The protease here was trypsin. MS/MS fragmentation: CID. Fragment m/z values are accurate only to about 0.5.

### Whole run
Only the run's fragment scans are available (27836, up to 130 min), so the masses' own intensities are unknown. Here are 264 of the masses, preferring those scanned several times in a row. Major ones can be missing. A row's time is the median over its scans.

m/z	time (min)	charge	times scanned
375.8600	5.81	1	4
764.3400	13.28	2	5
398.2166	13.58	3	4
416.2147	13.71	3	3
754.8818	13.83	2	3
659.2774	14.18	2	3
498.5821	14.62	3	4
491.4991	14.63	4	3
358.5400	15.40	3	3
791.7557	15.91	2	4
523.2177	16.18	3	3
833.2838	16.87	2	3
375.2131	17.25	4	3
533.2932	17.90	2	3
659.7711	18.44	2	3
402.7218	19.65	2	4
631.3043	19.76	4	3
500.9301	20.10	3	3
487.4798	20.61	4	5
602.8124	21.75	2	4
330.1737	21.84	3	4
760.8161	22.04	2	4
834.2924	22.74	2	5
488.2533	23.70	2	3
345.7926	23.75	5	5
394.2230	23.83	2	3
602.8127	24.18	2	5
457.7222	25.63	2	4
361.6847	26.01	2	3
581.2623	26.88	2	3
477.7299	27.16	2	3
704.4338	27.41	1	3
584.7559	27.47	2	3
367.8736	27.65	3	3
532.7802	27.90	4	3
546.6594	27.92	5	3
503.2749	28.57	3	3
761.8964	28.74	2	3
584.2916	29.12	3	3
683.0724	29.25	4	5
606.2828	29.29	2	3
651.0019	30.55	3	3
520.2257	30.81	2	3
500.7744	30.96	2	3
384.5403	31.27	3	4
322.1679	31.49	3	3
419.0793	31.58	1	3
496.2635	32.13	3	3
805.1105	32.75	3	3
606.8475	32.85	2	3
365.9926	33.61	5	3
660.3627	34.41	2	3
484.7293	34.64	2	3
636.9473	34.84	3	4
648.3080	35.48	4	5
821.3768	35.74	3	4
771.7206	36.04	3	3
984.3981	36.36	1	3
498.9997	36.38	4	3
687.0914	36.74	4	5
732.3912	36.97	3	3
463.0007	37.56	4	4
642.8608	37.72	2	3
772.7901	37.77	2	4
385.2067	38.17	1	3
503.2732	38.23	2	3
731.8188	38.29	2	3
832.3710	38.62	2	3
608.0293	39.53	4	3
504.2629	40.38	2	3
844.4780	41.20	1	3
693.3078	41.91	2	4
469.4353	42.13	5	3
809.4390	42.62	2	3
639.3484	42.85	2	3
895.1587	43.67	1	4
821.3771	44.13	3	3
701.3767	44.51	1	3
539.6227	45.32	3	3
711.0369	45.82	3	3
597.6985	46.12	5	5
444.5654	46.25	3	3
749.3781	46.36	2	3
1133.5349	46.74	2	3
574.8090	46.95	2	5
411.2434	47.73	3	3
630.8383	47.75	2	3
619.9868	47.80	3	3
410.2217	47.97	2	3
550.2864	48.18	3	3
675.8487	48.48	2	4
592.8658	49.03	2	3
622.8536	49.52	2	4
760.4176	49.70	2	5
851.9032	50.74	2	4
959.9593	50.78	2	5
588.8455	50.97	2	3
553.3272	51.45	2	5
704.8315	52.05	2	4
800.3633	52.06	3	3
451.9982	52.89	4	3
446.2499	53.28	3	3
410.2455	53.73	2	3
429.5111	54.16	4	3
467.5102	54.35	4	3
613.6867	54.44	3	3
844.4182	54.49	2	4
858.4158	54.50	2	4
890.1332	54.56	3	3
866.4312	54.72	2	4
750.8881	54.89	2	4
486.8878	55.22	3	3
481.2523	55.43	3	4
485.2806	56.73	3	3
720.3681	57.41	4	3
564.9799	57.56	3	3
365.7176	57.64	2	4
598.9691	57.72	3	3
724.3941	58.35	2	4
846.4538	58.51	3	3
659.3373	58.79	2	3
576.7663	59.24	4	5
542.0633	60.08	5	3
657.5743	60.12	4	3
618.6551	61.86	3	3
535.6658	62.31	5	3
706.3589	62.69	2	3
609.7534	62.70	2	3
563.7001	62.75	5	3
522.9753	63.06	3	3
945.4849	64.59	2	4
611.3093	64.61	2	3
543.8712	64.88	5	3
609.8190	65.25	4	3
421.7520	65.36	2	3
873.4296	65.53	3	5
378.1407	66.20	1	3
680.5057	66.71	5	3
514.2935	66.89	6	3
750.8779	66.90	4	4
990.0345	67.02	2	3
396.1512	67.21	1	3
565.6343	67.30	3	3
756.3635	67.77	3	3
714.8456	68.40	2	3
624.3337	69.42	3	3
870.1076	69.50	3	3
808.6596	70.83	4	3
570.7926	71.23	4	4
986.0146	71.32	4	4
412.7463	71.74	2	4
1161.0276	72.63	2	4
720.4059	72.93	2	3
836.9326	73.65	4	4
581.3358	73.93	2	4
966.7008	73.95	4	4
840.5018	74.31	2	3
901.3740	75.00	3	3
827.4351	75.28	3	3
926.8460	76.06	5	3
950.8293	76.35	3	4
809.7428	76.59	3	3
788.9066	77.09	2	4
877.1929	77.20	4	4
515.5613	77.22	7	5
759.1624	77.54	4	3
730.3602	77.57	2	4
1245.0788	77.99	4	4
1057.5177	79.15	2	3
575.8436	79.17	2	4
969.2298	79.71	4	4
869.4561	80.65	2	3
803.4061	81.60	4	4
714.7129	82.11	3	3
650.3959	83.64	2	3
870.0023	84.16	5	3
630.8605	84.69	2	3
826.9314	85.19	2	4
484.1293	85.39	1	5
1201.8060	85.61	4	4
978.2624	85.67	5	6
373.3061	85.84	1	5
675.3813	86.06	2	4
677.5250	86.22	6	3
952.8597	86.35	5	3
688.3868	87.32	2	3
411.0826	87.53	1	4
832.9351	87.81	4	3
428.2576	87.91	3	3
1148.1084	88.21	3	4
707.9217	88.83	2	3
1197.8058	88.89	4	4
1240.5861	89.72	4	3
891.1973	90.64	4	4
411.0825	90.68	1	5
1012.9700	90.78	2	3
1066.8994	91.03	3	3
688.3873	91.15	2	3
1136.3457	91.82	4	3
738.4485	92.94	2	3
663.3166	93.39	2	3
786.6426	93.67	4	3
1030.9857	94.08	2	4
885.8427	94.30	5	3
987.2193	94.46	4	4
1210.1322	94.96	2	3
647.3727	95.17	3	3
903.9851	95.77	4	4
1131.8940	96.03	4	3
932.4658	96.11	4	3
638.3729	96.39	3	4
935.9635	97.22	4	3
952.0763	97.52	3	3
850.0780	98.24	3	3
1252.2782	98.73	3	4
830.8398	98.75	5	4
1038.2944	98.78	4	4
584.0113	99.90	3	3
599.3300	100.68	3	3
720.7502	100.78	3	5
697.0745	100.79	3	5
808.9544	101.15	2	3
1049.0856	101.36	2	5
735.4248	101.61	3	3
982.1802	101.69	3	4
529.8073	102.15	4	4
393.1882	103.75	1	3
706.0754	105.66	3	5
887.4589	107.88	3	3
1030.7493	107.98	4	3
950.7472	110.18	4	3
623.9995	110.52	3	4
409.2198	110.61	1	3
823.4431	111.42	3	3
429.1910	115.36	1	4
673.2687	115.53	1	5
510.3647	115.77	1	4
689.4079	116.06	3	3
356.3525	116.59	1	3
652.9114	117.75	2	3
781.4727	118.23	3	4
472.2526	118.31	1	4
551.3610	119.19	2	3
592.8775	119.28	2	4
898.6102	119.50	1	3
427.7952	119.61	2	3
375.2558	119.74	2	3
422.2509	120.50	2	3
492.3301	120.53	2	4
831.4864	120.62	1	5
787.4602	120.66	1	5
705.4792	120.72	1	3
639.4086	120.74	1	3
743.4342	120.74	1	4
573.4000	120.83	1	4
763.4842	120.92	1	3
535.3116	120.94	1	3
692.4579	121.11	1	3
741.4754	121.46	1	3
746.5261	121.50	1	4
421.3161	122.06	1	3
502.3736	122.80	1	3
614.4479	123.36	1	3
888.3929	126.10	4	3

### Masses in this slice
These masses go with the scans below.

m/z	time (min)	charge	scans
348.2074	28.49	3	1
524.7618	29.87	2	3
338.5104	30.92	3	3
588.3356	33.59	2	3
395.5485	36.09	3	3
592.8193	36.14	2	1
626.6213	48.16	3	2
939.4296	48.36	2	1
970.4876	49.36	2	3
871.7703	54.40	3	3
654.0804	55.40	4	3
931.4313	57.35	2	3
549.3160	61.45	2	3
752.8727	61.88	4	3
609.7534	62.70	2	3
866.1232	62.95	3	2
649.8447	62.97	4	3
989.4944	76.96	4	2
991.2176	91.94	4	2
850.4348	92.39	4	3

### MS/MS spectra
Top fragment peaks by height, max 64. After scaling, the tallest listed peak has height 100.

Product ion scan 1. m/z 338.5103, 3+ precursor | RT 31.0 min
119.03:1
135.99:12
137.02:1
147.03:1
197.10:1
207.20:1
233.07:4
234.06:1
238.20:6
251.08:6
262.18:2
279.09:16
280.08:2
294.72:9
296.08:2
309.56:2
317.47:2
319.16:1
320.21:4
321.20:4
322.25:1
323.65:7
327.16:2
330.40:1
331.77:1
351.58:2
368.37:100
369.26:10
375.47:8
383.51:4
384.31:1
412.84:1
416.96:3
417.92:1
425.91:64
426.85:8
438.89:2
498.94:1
Call: YDFIGSRR [0.95]
Assigned peaks: 368.37 -> y6++ | 425.91 -> y7++ | 279.09 -> b2 | 135.99 -> imm. Y | 294.72 -> y5++ | 238.20 -> y4++ | 251.08 -> a2

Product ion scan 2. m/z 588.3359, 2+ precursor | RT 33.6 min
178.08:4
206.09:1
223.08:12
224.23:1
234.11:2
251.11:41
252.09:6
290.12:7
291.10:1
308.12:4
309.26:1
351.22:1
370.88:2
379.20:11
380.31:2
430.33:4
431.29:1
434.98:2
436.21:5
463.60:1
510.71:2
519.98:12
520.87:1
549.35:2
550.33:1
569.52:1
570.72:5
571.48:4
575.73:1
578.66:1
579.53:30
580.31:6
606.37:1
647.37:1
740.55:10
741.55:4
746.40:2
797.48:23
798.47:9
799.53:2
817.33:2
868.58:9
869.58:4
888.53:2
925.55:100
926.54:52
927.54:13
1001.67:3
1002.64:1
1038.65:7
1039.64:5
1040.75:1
Call: HLGAGPNVAAIR [0.99]
Assigned peaks: 925.55 -> y10 | 926.54 -> y10 isotope | 251.11 -> b2 | 579.53 -> precursor-H2O++ | 797.48 -> y8 | 519.98 -> y11++ | 223.08 -> a2 | 379.20 -> b4 | 740.55 -> y7 | 798.47 -> y8 isotope | 868.58 -> y9 | 1038.65 -> y11 | 290.12 -> b3-H2O | 1039.64 -> y11 isotope | 436.21 -> b5 | 869.58 -> y9 isotope | 430.33 -> y4 | 741.55 -> y7 isotope | 308.12 -> b3 | 1001.67 -> b11 | 746.40 -> b8 | 370.88 -> y7++ | 380.31 -> b4 isotope | 888.53 -> b10 | 1002.64 -> b11 isotope | 431.29 -> y4 isotope | 647.37 -> b7

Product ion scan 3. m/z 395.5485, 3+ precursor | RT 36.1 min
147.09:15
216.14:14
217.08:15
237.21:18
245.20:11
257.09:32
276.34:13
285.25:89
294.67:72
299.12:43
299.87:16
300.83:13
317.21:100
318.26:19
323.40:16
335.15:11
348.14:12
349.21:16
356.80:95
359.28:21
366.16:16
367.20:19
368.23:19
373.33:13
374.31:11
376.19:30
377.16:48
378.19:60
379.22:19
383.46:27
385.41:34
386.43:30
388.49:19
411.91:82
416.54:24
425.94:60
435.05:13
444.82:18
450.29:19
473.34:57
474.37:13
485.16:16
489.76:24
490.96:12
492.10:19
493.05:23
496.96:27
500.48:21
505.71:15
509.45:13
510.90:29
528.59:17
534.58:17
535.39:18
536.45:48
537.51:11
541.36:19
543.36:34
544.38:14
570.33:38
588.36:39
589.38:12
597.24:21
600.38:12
Call: SKSFFDGVK[+42.0106]K [0.95]
Assigned peaks: 317.21 -> y2 | 356.80 -> b6++ | 294.67 -> y5++ | 473.34 -> y4 | 299.12 -> b5++ or y2-H2O | 588.36 -> y5 | 385.41 -> b7++ | 597.24 -> b5 | 450.29 -> b4 | 147.09 -> y1 | 216.14 -> b2 | 474.37 -> y4 isotope | 589.38 -> y5 isotope

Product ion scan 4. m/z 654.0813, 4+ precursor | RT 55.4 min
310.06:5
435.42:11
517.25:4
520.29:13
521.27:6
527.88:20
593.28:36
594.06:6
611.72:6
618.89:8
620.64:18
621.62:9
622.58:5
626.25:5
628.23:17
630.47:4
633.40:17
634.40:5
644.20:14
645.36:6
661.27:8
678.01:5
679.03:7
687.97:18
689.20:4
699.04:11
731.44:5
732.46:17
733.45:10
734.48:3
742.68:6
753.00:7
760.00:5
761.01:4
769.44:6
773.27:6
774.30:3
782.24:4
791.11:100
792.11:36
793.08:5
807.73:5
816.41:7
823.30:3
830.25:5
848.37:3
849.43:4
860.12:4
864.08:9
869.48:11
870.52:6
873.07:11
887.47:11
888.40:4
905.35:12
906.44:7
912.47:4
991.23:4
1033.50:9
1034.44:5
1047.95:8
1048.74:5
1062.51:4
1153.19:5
Call: EDNREFGGKPEDEQLHVLPLYK [0.99]
Assigned peaks: 791.11 -> y13++ | 527.88 -> y13+++ | 687.97 -> b12++ | 633.40 -> y5 | 732.46 -> y6 | 628.23 -> b16+++ | 644.20 -> b5 | 520.29 -> y4 | 905.35 -> b8 | 873.07 -> b15++ | 869.48 -> y7 | 435.42 -> y7++ | 699.04 -> b18+++ | 733.45 -> y6 isotope | 1033.50 -> b9 | 864.08 -> b15-H2O++ | 816.41 -> b14++ | 906.44 -> b8 isotope | 773.27 -> b6-H2O | 521.27 -> y4 isotope | 645.36 -> b5 isotope | 870.52 -> y7 isotope | 626.25 -> b5-H2O | 310.06 -> y2 | 634.40 -> y5 isotope | 1034.44 -> b9 isotope | 678.01 -> y11++ | 517.25 -> b9++ | 848.37 -> b7

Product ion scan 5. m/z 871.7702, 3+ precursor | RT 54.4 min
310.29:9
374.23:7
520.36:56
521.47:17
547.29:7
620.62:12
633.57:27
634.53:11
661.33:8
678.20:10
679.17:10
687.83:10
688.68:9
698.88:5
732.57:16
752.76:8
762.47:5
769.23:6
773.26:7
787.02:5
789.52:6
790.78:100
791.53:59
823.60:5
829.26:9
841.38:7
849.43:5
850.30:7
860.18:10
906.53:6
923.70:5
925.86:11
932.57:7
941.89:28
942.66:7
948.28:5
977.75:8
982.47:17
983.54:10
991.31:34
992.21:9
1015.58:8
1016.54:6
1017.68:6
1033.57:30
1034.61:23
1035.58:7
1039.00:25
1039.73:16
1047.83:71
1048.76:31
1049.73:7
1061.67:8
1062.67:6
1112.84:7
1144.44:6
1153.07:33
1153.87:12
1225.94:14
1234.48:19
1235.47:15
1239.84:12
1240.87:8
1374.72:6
Same neutral mass as scan 4, in a different charge state. Recurring here: scan 4's b9, b12++, y2, y4, y5, y6 and y11++.
Call: EDNREFGGKPEDEQLHVLPLYK [0.99]
Assigned peaks: 790.78 -> y20+++ or y13++ | 1047.83 -> b18++ | 520.36 -> y4 | 991.31 -> b17++ | 1153.07 -> b20++ | 1033.57 -> b9 | 941.89 -> b16++ | 633.57 -> y5 | 1034.61 -> b9 isotope | 1234.48 -> b21++ | 521.47 -> y4 isotope | 732.57 -> y6 | 620.62 -> y10++ | 1239.84 -> y10 | 634.53 -> y5 isotope | 678.20 -> y11++ | 687.83 -> b12++ | 310.29 -> y2 | 1015.58 -> b9-H2O | 1240.87 -> y10 isotope | 932.57 -> b16-H2O++ | 1374.72 -> b12

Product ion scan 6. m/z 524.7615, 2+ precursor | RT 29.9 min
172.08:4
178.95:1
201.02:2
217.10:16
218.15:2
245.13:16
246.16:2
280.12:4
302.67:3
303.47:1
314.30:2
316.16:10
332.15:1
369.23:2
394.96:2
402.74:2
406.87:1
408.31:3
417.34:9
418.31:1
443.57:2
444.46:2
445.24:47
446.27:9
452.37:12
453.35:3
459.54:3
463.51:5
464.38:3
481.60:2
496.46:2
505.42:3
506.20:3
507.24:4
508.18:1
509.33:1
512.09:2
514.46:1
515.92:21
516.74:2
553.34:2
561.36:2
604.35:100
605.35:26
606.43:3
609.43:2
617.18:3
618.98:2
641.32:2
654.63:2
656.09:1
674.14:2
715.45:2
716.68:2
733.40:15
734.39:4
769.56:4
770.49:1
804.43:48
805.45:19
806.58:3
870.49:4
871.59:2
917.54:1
Call: MLAEPVKTC[+57.0215] [0.99]
Assigned peaks: 604.35 -> y5 | 804.43 -> y7 | 445.24 -> b4 | 605.35 -> y5 isotope | 515.92 -> precursor-H2O++ | 805.45 -> y7 isotope | 245.13 -> b2 | 217.10 -> a2 | 733.40 -> y6 | 316.16 -> b3 | 417.34 -> a4 | 446.27 -> b4 isotope | 734.39 -> y6 isotope | 507.24 -> y4 | 870.49 -> b8 | 280.12 -> y2 | 769.56 -> b7 | 408.31 -> y3 | 302.67 -> y5++ | 402.74 -> y7++ | 641.32 -> b6 | 871.59 -> b8 isotope | 770.49 -> b7 isotope | 508.18 -> y4 isotope

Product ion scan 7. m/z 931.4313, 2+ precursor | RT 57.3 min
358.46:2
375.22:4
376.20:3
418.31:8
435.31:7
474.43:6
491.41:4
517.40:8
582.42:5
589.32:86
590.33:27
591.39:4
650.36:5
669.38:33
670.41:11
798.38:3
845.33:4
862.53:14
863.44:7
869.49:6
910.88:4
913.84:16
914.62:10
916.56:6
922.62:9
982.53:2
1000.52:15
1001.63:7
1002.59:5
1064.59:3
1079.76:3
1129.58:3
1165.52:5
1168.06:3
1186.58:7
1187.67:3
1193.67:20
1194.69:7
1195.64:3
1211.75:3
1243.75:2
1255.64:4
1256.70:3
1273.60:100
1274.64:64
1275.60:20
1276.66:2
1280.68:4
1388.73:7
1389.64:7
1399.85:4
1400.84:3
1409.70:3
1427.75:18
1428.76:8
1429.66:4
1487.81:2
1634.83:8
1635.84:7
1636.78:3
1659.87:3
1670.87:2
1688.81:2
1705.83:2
Call: ARFVDSGEMAESFPYR [0.99]
Assigned peaks: 1273.60 -> y11 | 589.32 -> b5 | 1274.64 -> y11 isotope | 669.38 -> y5 | 590.33 -> b5 isotope | 1193.67 -> b11 | 1427.75 -> b13 | 1000.52 -> y8 | 862.53 -> b8 | 670.41 -> y5 isotope | 922.62 -> precursor-H2O++ | 1634.83 -> y14 | 418.31 -> y3-NH3 | 1428.76 -> b13 isotope | 1001.63 -> y8 isotope | 1635.84 -> y14 isotope | 863.44 -> b8 isotope | 1388.73 -> y12 | 435.31 -> y3 | 1194.69 -> b11 isotope | 1389.64 -> y12 isotope | 1186.58 -> y10 | 869.49 -> y7 | 474.43 -> b4 | 582.42 -> y4 | 1280.68 -> b12 | 1255.64 -> y11-H2O | 375.22 -> b3 | 1409.70 -> b13-H2O | 1129.58 -> y9 | 1064.59 -> b10 | 798.38 -> y6 | 1187.67 -> y10 isotope | 1659.87 -> a15 | 1670.87 -> b15-NH3 | 982.53 -> y8-H2O | 1487.81 -> y13

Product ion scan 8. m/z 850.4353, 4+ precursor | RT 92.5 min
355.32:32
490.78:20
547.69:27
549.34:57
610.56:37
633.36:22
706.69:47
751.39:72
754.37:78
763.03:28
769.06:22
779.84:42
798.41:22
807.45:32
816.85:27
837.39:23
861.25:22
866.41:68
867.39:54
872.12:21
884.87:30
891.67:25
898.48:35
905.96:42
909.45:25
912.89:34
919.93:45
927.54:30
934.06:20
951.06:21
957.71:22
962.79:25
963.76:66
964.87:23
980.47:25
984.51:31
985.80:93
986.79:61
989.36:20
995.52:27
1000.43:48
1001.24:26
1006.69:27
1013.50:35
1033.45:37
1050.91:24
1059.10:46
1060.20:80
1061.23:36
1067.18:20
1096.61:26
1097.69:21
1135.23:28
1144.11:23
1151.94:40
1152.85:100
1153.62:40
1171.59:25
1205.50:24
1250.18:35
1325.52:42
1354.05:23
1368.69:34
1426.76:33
Call: LGIVKPWNSTWFANTKEFADNLDSDFKVR [0.98]
Assigned peaks: 985.80 -> y17++ | 751.39 -> y6 | 866.41 -> y7 | 963.76 -> y24+++ | 549.34 -> y4 | 1059.10 -> y18++ | 1151.94 -> y19++ | 1426.76 -> y12 | 995.52 -> b9 | 1096.61 -> b10 | 951.06 -> b25+++ | 1097.69 -> b10 isotope

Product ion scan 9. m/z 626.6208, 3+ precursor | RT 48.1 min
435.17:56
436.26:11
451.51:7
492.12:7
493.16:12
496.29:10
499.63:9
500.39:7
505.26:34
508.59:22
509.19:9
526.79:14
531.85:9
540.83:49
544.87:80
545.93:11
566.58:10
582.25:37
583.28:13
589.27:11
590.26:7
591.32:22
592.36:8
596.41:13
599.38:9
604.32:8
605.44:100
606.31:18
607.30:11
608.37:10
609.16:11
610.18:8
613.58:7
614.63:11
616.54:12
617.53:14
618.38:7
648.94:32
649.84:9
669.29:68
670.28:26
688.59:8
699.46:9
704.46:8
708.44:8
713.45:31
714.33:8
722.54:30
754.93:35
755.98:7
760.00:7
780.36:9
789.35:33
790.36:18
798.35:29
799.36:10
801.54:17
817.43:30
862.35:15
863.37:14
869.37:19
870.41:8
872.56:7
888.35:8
Against scan 7, the neutral mass is about 15.99 Da heavier. The peaks in common include that scan's b5, b8, y3, y4, y5, y6 and y7.
Call: ARFVDSGEM[+15.9949]AESFPYR [0.90]
Assigned peaks: 605.44 -> b11++ | 669.29 -> y5 | 435.17 -> y3 | 540.83 -> b10++ | 582.25 -> y4 | 505.26 -> b9++ | 648.94 -> b12++ | 713.45 -> b13-H2O++ | 722.54 -> b13++ | 798.35 -> y6 | 670.28 -> y5 isotope | 508.59 -> y8++ | 869.37 -> y7 | 862.35 -> b8 | 583.28 -> y4 isotope | 589.27 -> b5 | 436.26 -> y3 isotope | 799.36 -> y6 isotope | 780.36 -> y6-H2O | 870.41 -> y7 isotope

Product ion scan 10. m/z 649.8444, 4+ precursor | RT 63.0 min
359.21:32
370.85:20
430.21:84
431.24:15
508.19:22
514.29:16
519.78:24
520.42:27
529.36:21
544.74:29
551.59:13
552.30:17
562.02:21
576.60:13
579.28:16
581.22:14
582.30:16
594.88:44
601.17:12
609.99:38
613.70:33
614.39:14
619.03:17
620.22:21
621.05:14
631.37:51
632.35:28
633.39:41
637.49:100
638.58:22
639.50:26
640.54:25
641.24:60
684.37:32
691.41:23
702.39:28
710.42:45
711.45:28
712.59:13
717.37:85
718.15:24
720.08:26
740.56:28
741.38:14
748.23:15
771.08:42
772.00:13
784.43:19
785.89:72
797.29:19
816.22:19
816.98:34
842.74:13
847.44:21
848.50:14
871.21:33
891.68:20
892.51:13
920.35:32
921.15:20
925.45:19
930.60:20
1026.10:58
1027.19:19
Against scan 2, this peptide measures about 1420.69 Da heavier. Shared peaks include that scan's y4, y7, y7++, y8 and y10.
Call: QIIEKDEGPFYTHLGAGPNVAAIR [0.99]
Assigned peaks: 430.21 -> y4 | 785.89 -> y22+++ | 871.21 -> y17++ | 359.21 -> y3 | 740.56 -> y7 | 529.36 -> y5 | 370.85 -> y7++ | 925.45 -> y10 | 797.29 -> y8 | 431.24 -> y4 isotope | 741.38 -> y7 isotope | 842.74 -> y16++

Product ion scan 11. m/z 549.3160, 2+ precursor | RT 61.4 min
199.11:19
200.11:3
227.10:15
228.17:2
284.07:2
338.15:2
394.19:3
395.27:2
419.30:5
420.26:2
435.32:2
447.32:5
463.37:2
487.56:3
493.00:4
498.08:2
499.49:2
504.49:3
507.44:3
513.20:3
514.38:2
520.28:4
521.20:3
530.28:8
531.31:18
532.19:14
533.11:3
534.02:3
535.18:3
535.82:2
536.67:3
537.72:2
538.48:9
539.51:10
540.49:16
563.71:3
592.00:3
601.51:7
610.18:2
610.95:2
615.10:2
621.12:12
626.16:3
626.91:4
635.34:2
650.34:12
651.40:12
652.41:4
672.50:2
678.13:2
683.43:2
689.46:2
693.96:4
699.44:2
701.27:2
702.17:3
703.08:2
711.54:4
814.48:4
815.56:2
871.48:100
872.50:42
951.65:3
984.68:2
Call: LIGYLEYVK [0.99]
Assigned peaks: 871.48 -> y7 | 872.50 -> y7 isotope | 199.11 -> a2 | 540.49 -> precursor-H2O++ | 227.10 -> b2 | 651.40 -> y5 | 538.48 -> y4 | 419.30 -> a4 | 447.32 -> b4 | 520.28 -> y4-H2O | 652.41 -> y5 isotope | 814.48 -> y6 | 951.65 -> b8 | 984.68 -> y8 | 689.46 -> b6 | 815.56 -> y6 isotope

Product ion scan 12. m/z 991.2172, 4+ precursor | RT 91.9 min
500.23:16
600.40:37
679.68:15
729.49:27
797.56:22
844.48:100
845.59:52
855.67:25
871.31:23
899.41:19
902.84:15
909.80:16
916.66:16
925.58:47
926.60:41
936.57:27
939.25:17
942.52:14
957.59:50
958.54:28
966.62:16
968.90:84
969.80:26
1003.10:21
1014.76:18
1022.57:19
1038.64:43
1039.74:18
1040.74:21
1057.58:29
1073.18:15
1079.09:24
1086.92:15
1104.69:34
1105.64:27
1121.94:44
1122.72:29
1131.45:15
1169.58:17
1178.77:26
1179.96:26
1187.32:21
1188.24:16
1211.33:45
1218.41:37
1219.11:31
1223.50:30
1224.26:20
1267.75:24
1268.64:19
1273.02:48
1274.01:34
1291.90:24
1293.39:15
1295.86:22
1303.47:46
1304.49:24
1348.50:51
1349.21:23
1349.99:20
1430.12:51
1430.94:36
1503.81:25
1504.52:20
Call: YFM[+15.9949]LNKPQGYVC[+57.0215]STDDPDHPTVLYFLDEPVAWK [0.95]
Assigned peaks: 844.48 -> y7 | 968.90 -> b16++ | 845.59 -> y7 isotope | 1430.12 -> b24++ | 1348.50 -> b23++ | 957.59 -> y8 | 1273.02 -> b32+++ | 1303.47 -> y22++ | 1121.94 -> b28+++ | 1038.64 -> b8 | 1218.41 -> y31+++ | 600.40 -> y5 | 1104.69 -> y9 | 958.54 -> y8 isotope | 1105.64 -> y9 isotope | 729.49 -> y6 | 1179.96 -> y20++ | 1267.75 -> y10 | 1291.90 -> b22++ | 1268.64 -> y10 isotope | 1039.74 -> b8 isotope | 679.68 -> b11++ | 1131.45 -> y29+++

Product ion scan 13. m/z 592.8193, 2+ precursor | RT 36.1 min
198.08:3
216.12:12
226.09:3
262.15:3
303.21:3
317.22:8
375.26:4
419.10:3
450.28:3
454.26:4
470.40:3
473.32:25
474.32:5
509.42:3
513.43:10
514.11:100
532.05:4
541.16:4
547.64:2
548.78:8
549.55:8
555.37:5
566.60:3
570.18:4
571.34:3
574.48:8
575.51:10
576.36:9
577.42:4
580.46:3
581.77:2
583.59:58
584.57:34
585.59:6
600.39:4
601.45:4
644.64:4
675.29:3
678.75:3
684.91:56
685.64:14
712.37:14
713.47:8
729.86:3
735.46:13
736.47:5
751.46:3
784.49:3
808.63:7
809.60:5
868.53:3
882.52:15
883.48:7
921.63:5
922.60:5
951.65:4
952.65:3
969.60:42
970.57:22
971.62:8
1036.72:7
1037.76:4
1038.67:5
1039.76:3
The same neutral mass as scan 3, at another charge and at about the same time. The peaks in common include that scan's b2, b4, y2 and y4.
Call: SKSFFDGVK[+42.0106]K [0.98]
Assigned peaks: 583.59 -> precursor-H2O++ | 969.60 -> y8 | 473.32 -> y4 | 970.57 -> y8 isotope | 882.52 -> y7 | 712.37 -> b6 | 735.46 -> y6 | 216.12 -> b2 | 317.22 -> y2 | 713.47 -> b6 isotope | 883.48 -> y7 isotope | 474.32 -> y4 isotope | 1038.67 -> b9 | 736.47 -> y6 isotope | 868.53 -> b8 | 1039.76 -> b9 isotope | 198.08 -> b2-H2O | 751.46 -> b7-H2O | 303.21 -> b3 | 450.28 -> b4

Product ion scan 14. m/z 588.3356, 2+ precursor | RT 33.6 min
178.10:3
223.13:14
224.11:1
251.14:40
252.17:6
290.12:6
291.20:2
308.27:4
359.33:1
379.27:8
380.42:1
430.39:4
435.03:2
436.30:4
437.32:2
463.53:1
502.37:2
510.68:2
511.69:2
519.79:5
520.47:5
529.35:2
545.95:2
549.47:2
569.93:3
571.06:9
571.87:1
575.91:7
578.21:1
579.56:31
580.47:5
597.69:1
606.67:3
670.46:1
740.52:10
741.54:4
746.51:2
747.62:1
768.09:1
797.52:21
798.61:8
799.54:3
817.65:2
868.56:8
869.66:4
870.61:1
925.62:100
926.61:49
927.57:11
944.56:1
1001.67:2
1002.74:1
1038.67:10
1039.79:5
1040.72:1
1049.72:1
The same precursor as scan 2 and at about the same time. The peaks in common include scan 2's b11, y4, y7, y8, y9, y10, y11 and y11++.
Call: HLGAGPNVAAIR [0.99]
Assigned peaks: 925.62 -> y10 | 926.61 -> y10 isotope | 251.14 -> b2 | 579.56 -> precursor-H2O++ | 797.52 -> y8 | 223.13 -> a2 | 1038.67 -> y11 | 740.52 -> y7 | 868.56 -> y9 | 798.61 -> y8 isotope | 379.27 -> b4 | 290.12 -> b3-H2O | 519.79 -> y11++ | 1039.79 -> y11 isotope | 436.30 -> b5 | 741.54 -> y7 isotope | 869.66 -> y9 isotope | 308.27 -> b3 | 430.39 -> y4 | 1001.67 -> b11 | 746.51 -> b8 | 359.33 -> y3 | 1002.74 -> b11 isotope | 380.42 -> b4 isotope

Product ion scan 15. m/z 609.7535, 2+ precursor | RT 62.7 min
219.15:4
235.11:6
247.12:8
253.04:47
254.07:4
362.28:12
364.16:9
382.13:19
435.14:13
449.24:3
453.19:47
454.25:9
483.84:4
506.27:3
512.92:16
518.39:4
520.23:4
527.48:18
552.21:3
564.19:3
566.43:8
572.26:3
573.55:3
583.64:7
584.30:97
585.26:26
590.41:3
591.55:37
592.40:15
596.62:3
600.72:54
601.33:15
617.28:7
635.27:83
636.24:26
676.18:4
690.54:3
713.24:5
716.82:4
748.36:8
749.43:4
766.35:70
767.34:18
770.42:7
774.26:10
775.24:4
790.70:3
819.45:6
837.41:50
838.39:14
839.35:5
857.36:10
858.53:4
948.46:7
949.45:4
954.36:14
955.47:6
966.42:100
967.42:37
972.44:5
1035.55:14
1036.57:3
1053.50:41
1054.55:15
Call: FVDSGEMAESF [0.99]
Assigned peaks: 966.42 -> b9 | 584.30 -> y5 | 635.27 -> b6 | 766.35 -> b7 | 600.72 -> precursor-H2O++ | 837.41 -> b8 | 253.04 -> y2 | 453.19 -> y4 | 1053.50 -> b10 | 967.42 -> b9 isotope | 585.26 -> y5 isotope | 636.24 -> b6 isotope | 382.13 -> y3 | 767.34 -> b7 isotope | 1054.55 -> b10 isotope | 954.36 -> y9-H2O | 838.39 -> b8 isotope | 435.14 -> y4-H2O | 362.28 -> b3 | 857.36 -> y8 | 364.16 -> y3-H2O | 454.25 -> y4 isotope | 748.36 -> b7-H2O | 247.12 -> b2 | 617.28 -> b6-H2O | 770.42 -> y7 | 948.46 -> b9-H2O | 955.47 -> y9-H2O isotope | 819.45 -> b8-H2O | 235.11 -> y2-H2O | 972.44 -> y9 | 713.24 -> y6 | 219.15 -> a2 | 858.53 -> y8 isotope | 949.45 -> b9-H2O isotope | 749.43 -> b7-H2O isotope | 506.27 -> b5 | 449.24 -> b4

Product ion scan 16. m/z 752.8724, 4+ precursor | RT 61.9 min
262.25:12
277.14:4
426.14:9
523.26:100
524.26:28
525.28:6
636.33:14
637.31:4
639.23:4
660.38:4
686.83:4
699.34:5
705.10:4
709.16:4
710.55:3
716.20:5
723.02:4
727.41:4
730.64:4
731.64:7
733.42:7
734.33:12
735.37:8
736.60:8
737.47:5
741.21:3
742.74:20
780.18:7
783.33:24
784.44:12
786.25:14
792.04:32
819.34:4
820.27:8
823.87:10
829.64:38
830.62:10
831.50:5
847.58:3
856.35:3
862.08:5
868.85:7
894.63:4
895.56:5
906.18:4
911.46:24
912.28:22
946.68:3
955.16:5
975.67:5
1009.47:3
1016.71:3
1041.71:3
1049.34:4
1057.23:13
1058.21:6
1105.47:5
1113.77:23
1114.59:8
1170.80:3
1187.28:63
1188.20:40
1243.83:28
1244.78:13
Call: FEELNSTEYQKRNETNELFIPPGPR [0.99]
Assigned peaks: 523.26 -> y5 | 1187.28 -> b19++ | 829.64 -> b20+++ | 792.04 -> b19+++ | 1243.83 -> b20++ | 524.26 -> y5 isotope | 783.33 -> y7 | 911.46 -> y23+++ | 1113.77 -> b18++ | 742.74 -> y13++ or b18+++ | 636.33 -> y6 | 1057.23 -> b17++ | 784.44 -> y7 isotope | 262.25 -> y5++ | 426.14 -> y4 | 820.27 -> b13++ or y14++ | 277.14 -> b2 | 637.31 -> y6 isotope

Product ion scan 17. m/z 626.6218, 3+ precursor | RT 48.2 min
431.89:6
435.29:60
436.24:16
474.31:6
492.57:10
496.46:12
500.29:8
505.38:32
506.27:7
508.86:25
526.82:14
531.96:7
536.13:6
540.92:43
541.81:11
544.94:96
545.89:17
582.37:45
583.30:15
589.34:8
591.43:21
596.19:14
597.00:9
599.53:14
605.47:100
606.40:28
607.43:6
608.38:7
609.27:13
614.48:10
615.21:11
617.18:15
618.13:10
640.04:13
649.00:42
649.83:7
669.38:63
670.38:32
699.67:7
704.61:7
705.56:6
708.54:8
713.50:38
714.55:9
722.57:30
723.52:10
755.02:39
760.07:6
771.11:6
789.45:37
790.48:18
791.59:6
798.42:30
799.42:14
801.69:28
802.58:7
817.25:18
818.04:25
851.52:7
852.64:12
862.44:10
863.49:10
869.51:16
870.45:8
Same precursor as scan 9 and at about the same time. Shared peaks include scan 9's b12++, b13++, y3, y4, y5, y6, y7 and y8++.
Call: ARFVDSGEM[+15.9949]AESFPYR [0.99]
Assigned peaks: 605.47 -> b11++ | 669.38 -> y5 | 435.29 -> y3 | 582.37 -> y4 | 540.92 -> b10++ | 649.00 -> b12++ | 505.38 -> b9++ | 670.38 -> y5 isotope | 722.57 -> b13++ | 798.42 -> y6 | 508.86 -> y8++ | 869.51 -> y7 | 436.24 -> y3 isotope | 583.30 -> y4 isotope | 799.42 -> y6 isotope | 852.64 -> b15++ | 862.44 -> b8 | 589.34 -> b5 | 870.45 -> y7 isotope | 851.52 -> y7-H2O | 431.89 -> b8++ | 474.31 -> b4 | 771.11 -> b14++

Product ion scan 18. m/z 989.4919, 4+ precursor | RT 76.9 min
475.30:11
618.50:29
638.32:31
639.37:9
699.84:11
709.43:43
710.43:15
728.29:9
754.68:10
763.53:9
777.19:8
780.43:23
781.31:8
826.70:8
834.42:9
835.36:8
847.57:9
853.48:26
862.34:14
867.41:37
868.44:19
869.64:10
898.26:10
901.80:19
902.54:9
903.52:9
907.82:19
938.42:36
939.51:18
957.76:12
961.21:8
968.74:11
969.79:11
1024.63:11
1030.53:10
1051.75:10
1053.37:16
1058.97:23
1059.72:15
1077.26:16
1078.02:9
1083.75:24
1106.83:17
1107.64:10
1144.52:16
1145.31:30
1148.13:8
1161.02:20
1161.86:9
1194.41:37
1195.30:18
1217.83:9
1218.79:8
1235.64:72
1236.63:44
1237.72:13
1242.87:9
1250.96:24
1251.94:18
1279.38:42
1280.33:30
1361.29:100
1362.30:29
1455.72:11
Call: GQLKVNSMYQTAQPHVYAVGDVIGYPSLASAAYDQGR [0.90]
Assigned peaks: 1235.64 -> y12 | 1236.63 -> y12 isotope | 709.43 -> y6 | 1279.38 -> b24++ | 867.41 -> y8 | 1194.41 -> b22++ | 938.42 -> y9 | 638.32 -> y5 | 618.50 -> y12++ | 1250.96 -> b23++ | 780.43 -> y7 | 868.44 -> y8 isotope | 939.51 -> y9 isotope | 1455.72 -> y14 | 699.84 -> y13++ | 475.30 -> y4 | 639.37 -> y5 isotope | 834.42 -> y16++ or b23+++ | 781.31 -> y7 isotope

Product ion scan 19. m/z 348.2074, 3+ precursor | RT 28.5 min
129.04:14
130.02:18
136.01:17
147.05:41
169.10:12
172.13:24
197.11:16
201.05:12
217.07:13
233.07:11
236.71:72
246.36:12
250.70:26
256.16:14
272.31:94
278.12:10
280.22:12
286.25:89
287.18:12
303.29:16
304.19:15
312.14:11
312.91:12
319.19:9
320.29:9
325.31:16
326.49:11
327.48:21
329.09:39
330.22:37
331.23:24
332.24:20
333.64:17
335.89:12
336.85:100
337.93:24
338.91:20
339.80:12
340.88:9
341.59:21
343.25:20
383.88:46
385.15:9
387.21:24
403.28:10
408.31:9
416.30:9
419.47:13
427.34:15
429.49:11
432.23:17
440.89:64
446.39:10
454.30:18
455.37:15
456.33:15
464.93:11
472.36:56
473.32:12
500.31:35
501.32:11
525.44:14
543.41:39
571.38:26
Call: VRMLAEPVK [0.99]
Assigned peaks: 272.31 -> y5++ | 286.25 -> b5++ | 236.71 -> y4++ | 472.36 -> y8++ or y4 | 147.05 -> y1 | 543.41 -> y5 | 329.09 -> y6++ | 500.31 -> b4 | 250.70 -> b4++ | 571.38 -> b5 | 387.21 -> b3 | 343.25 -> y3 | 256.16 -> b2 | 501.32 -> b4 isotope

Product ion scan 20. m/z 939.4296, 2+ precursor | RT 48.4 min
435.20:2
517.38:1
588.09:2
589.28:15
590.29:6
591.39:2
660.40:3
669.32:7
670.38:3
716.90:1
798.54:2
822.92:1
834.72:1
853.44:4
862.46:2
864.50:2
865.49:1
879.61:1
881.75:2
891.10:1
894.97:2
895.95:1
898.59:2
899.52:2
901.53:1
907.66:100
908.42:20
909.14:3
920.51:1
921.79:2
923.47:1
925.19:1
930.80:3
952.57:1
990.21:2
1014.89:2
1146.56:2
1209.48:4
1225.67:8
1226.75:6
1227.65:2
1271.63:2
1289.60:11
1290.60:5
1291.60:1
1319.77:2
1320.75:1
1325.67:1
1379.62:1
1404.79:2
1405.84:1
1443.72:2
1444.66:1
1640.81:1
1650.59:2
Same neutral mass as scan 17, in a different charge state and at about the same time. Shared peaks include scan 17's b5, b8 and y5.
Call: ARFVDSGEM[+15.9949]AESFPYR [0.90]
Assigned peaks: 589.28 -> b5 | 1289.60 -> y11 | 669.32 -> y5 | 590.29 -> b5 isotope | 1290.60 -> y11 isotope | 1209.48 -> b11 | 670.38 -> y5 isotope | 862.46 -> b8

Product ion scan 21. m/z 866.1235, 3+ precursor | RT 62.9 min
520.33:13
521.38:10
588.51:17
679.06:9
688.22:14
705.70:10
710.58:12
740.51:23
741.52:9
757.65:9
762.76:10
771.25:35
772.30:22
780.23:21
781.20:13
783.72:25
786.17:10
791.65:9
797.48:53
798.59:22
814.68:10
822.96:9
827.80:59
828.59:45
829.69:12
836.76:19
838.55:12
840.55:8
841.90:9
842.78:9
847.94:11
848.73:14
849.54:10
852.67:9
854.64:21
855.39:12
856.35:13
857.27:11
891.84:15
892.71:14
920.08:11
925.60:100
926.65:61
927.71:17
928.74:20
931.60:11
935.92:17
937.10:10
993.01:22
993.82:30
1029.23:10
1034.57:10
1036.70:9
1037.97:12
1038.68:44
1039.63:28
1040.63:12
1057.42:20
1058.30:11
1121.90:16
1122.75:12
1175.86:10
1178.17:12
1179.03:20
Same neutral mass as scan 10, at another charge and at about the same time. Shared peaks include that scan's y7, y8, y10 and y16++.
Call: QIIEKDEGPFYTHLGAGPNVAAIR [0.99]
Assigned peaks: 925.60 -> y10 | 926.65 -> y10 isotope | 797.48 -> y8 | 1038.68 -> y11 | 1039.63 -> y11 isotope | 740.51 -> y7 | 993.01 -> y19++ | 798.59 -> y8 isotope | 1057.42 -> y20++ | 836.76 -> b14++ | 588.51 -> y12++ | 1121.90 -> y21++ | 1178.17 -> y22++ | 1175.86 -> y12 | 1034.57 -> b19++ | 842.78 -> y16++ | 741.52 -> y7 isotope

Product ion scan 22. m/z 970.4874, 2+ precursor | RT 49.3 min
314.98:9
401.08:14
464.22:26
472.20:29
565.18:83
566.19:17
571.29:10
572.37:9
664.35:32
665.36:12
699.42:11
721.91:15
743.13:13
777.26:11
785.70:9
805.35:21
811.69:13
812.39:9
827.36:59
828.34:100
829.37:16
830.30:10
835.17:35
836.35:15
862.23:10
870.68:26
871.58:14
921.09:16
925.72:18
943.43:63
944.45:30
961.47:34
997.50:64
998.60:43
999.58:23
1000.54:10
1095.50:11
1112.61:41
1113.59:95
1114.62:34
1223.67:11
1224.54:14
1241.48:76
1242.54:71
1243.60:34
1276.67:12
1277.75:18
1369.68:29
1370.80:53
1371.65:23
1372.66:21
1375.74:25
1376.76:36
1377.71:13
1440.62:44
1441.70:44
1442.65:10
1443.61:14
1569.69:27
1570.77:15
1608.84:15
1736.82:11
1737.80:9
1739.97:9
Call: VTAVEAKEDGIYVTMEGK [0.99]
Assigned peaks: 828.34 -> b8 | 1113.59 -> b11 | 565.18 -> y5 | 1241.48 -> y11 | 1242.54 -> y11 isotope | 997.50 -> y9 | 943.43 -> b9 | 827.36 -> y7 | 1440.62 -> y13 | 1441.70 -> y13 isotope | 998.60 -> y9 isotope | 1112.61 -> y10 | 835.17 -> y15++ | 961.47 -> precursor-H2O++ | 1114.62 -> b11 isotope | 664.35 -> y6 | 944.45 -> b9 isotope | 472.20 -> a5 | 1369.68 -> y12 | 1569.69 -> y14 | 870.68 -> y16++ | 464.22 -> y4 | 1375.74 -> b13 | 566.19 -> y5 isotope | 921.09 -> y17++ | 829.37 -> b8 isotope | 1570.77 -> y14 isotope | 1224.54 -> y11-NH3 | 665.36 -> y6 isotope | 1276.67 -> b12 | 699.42 -> b7 | 1095.50 -> b11-H2O or y10-NH3 | 1736.82 -> b16 | 571.29 -> b6 | 1737.80 -> b16 isotope

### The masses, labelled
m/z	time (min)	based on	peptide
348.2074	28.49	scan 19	VRMLAEPVK
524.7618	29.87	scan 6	MLAEPVKTC[+57.0215]
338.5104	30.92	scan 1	YDFIGSRR
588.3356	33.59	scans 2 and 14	HLGAGPNVAAIR
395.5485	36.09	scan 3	SKSFFDGVK[+42.0106]K
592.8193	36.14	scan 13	SKSFFDGVK[+42.0106]K
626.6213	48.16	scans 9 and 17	ARFVDSGEM[+15.9949]AESFPYR
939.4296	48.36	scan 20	ARFVDSGEM[+15.9949]AESFPYR
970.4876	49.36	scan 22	VTAVEAKEDGIYVTMEGK
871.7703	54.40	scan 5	EDNREFGGKPEDEQLHVLPLYK
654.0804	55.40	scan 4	EDNREFGGKPEDEQLHVLPLYK
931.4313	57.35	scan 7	ARFVDSGEMAESFPYR
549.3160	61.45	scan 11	LIGYLEYVK
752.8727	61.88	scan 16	FEELNSTEYQKRNETNELFIPPGPR
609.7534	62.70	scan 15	FVDSGEMAESF
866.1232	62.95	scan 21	QIIEKDEGPFYTHLGAGPNVAAIR
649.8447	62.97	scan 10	QIIEKDEGPFYTHLGAGPNVAAIR
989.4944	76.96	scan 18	GQLKVNSMYQTAQPHVYAVGDVIGYPSLASAAYDQGR
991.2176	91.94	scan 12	YFM[+15.9949]LNKPQGYVC[+57.0215]STDDPDHPTVLYFLDEPVAWK
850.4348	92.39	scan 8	LGIVKPWNSTWFANTKEFADNLDSDFKVR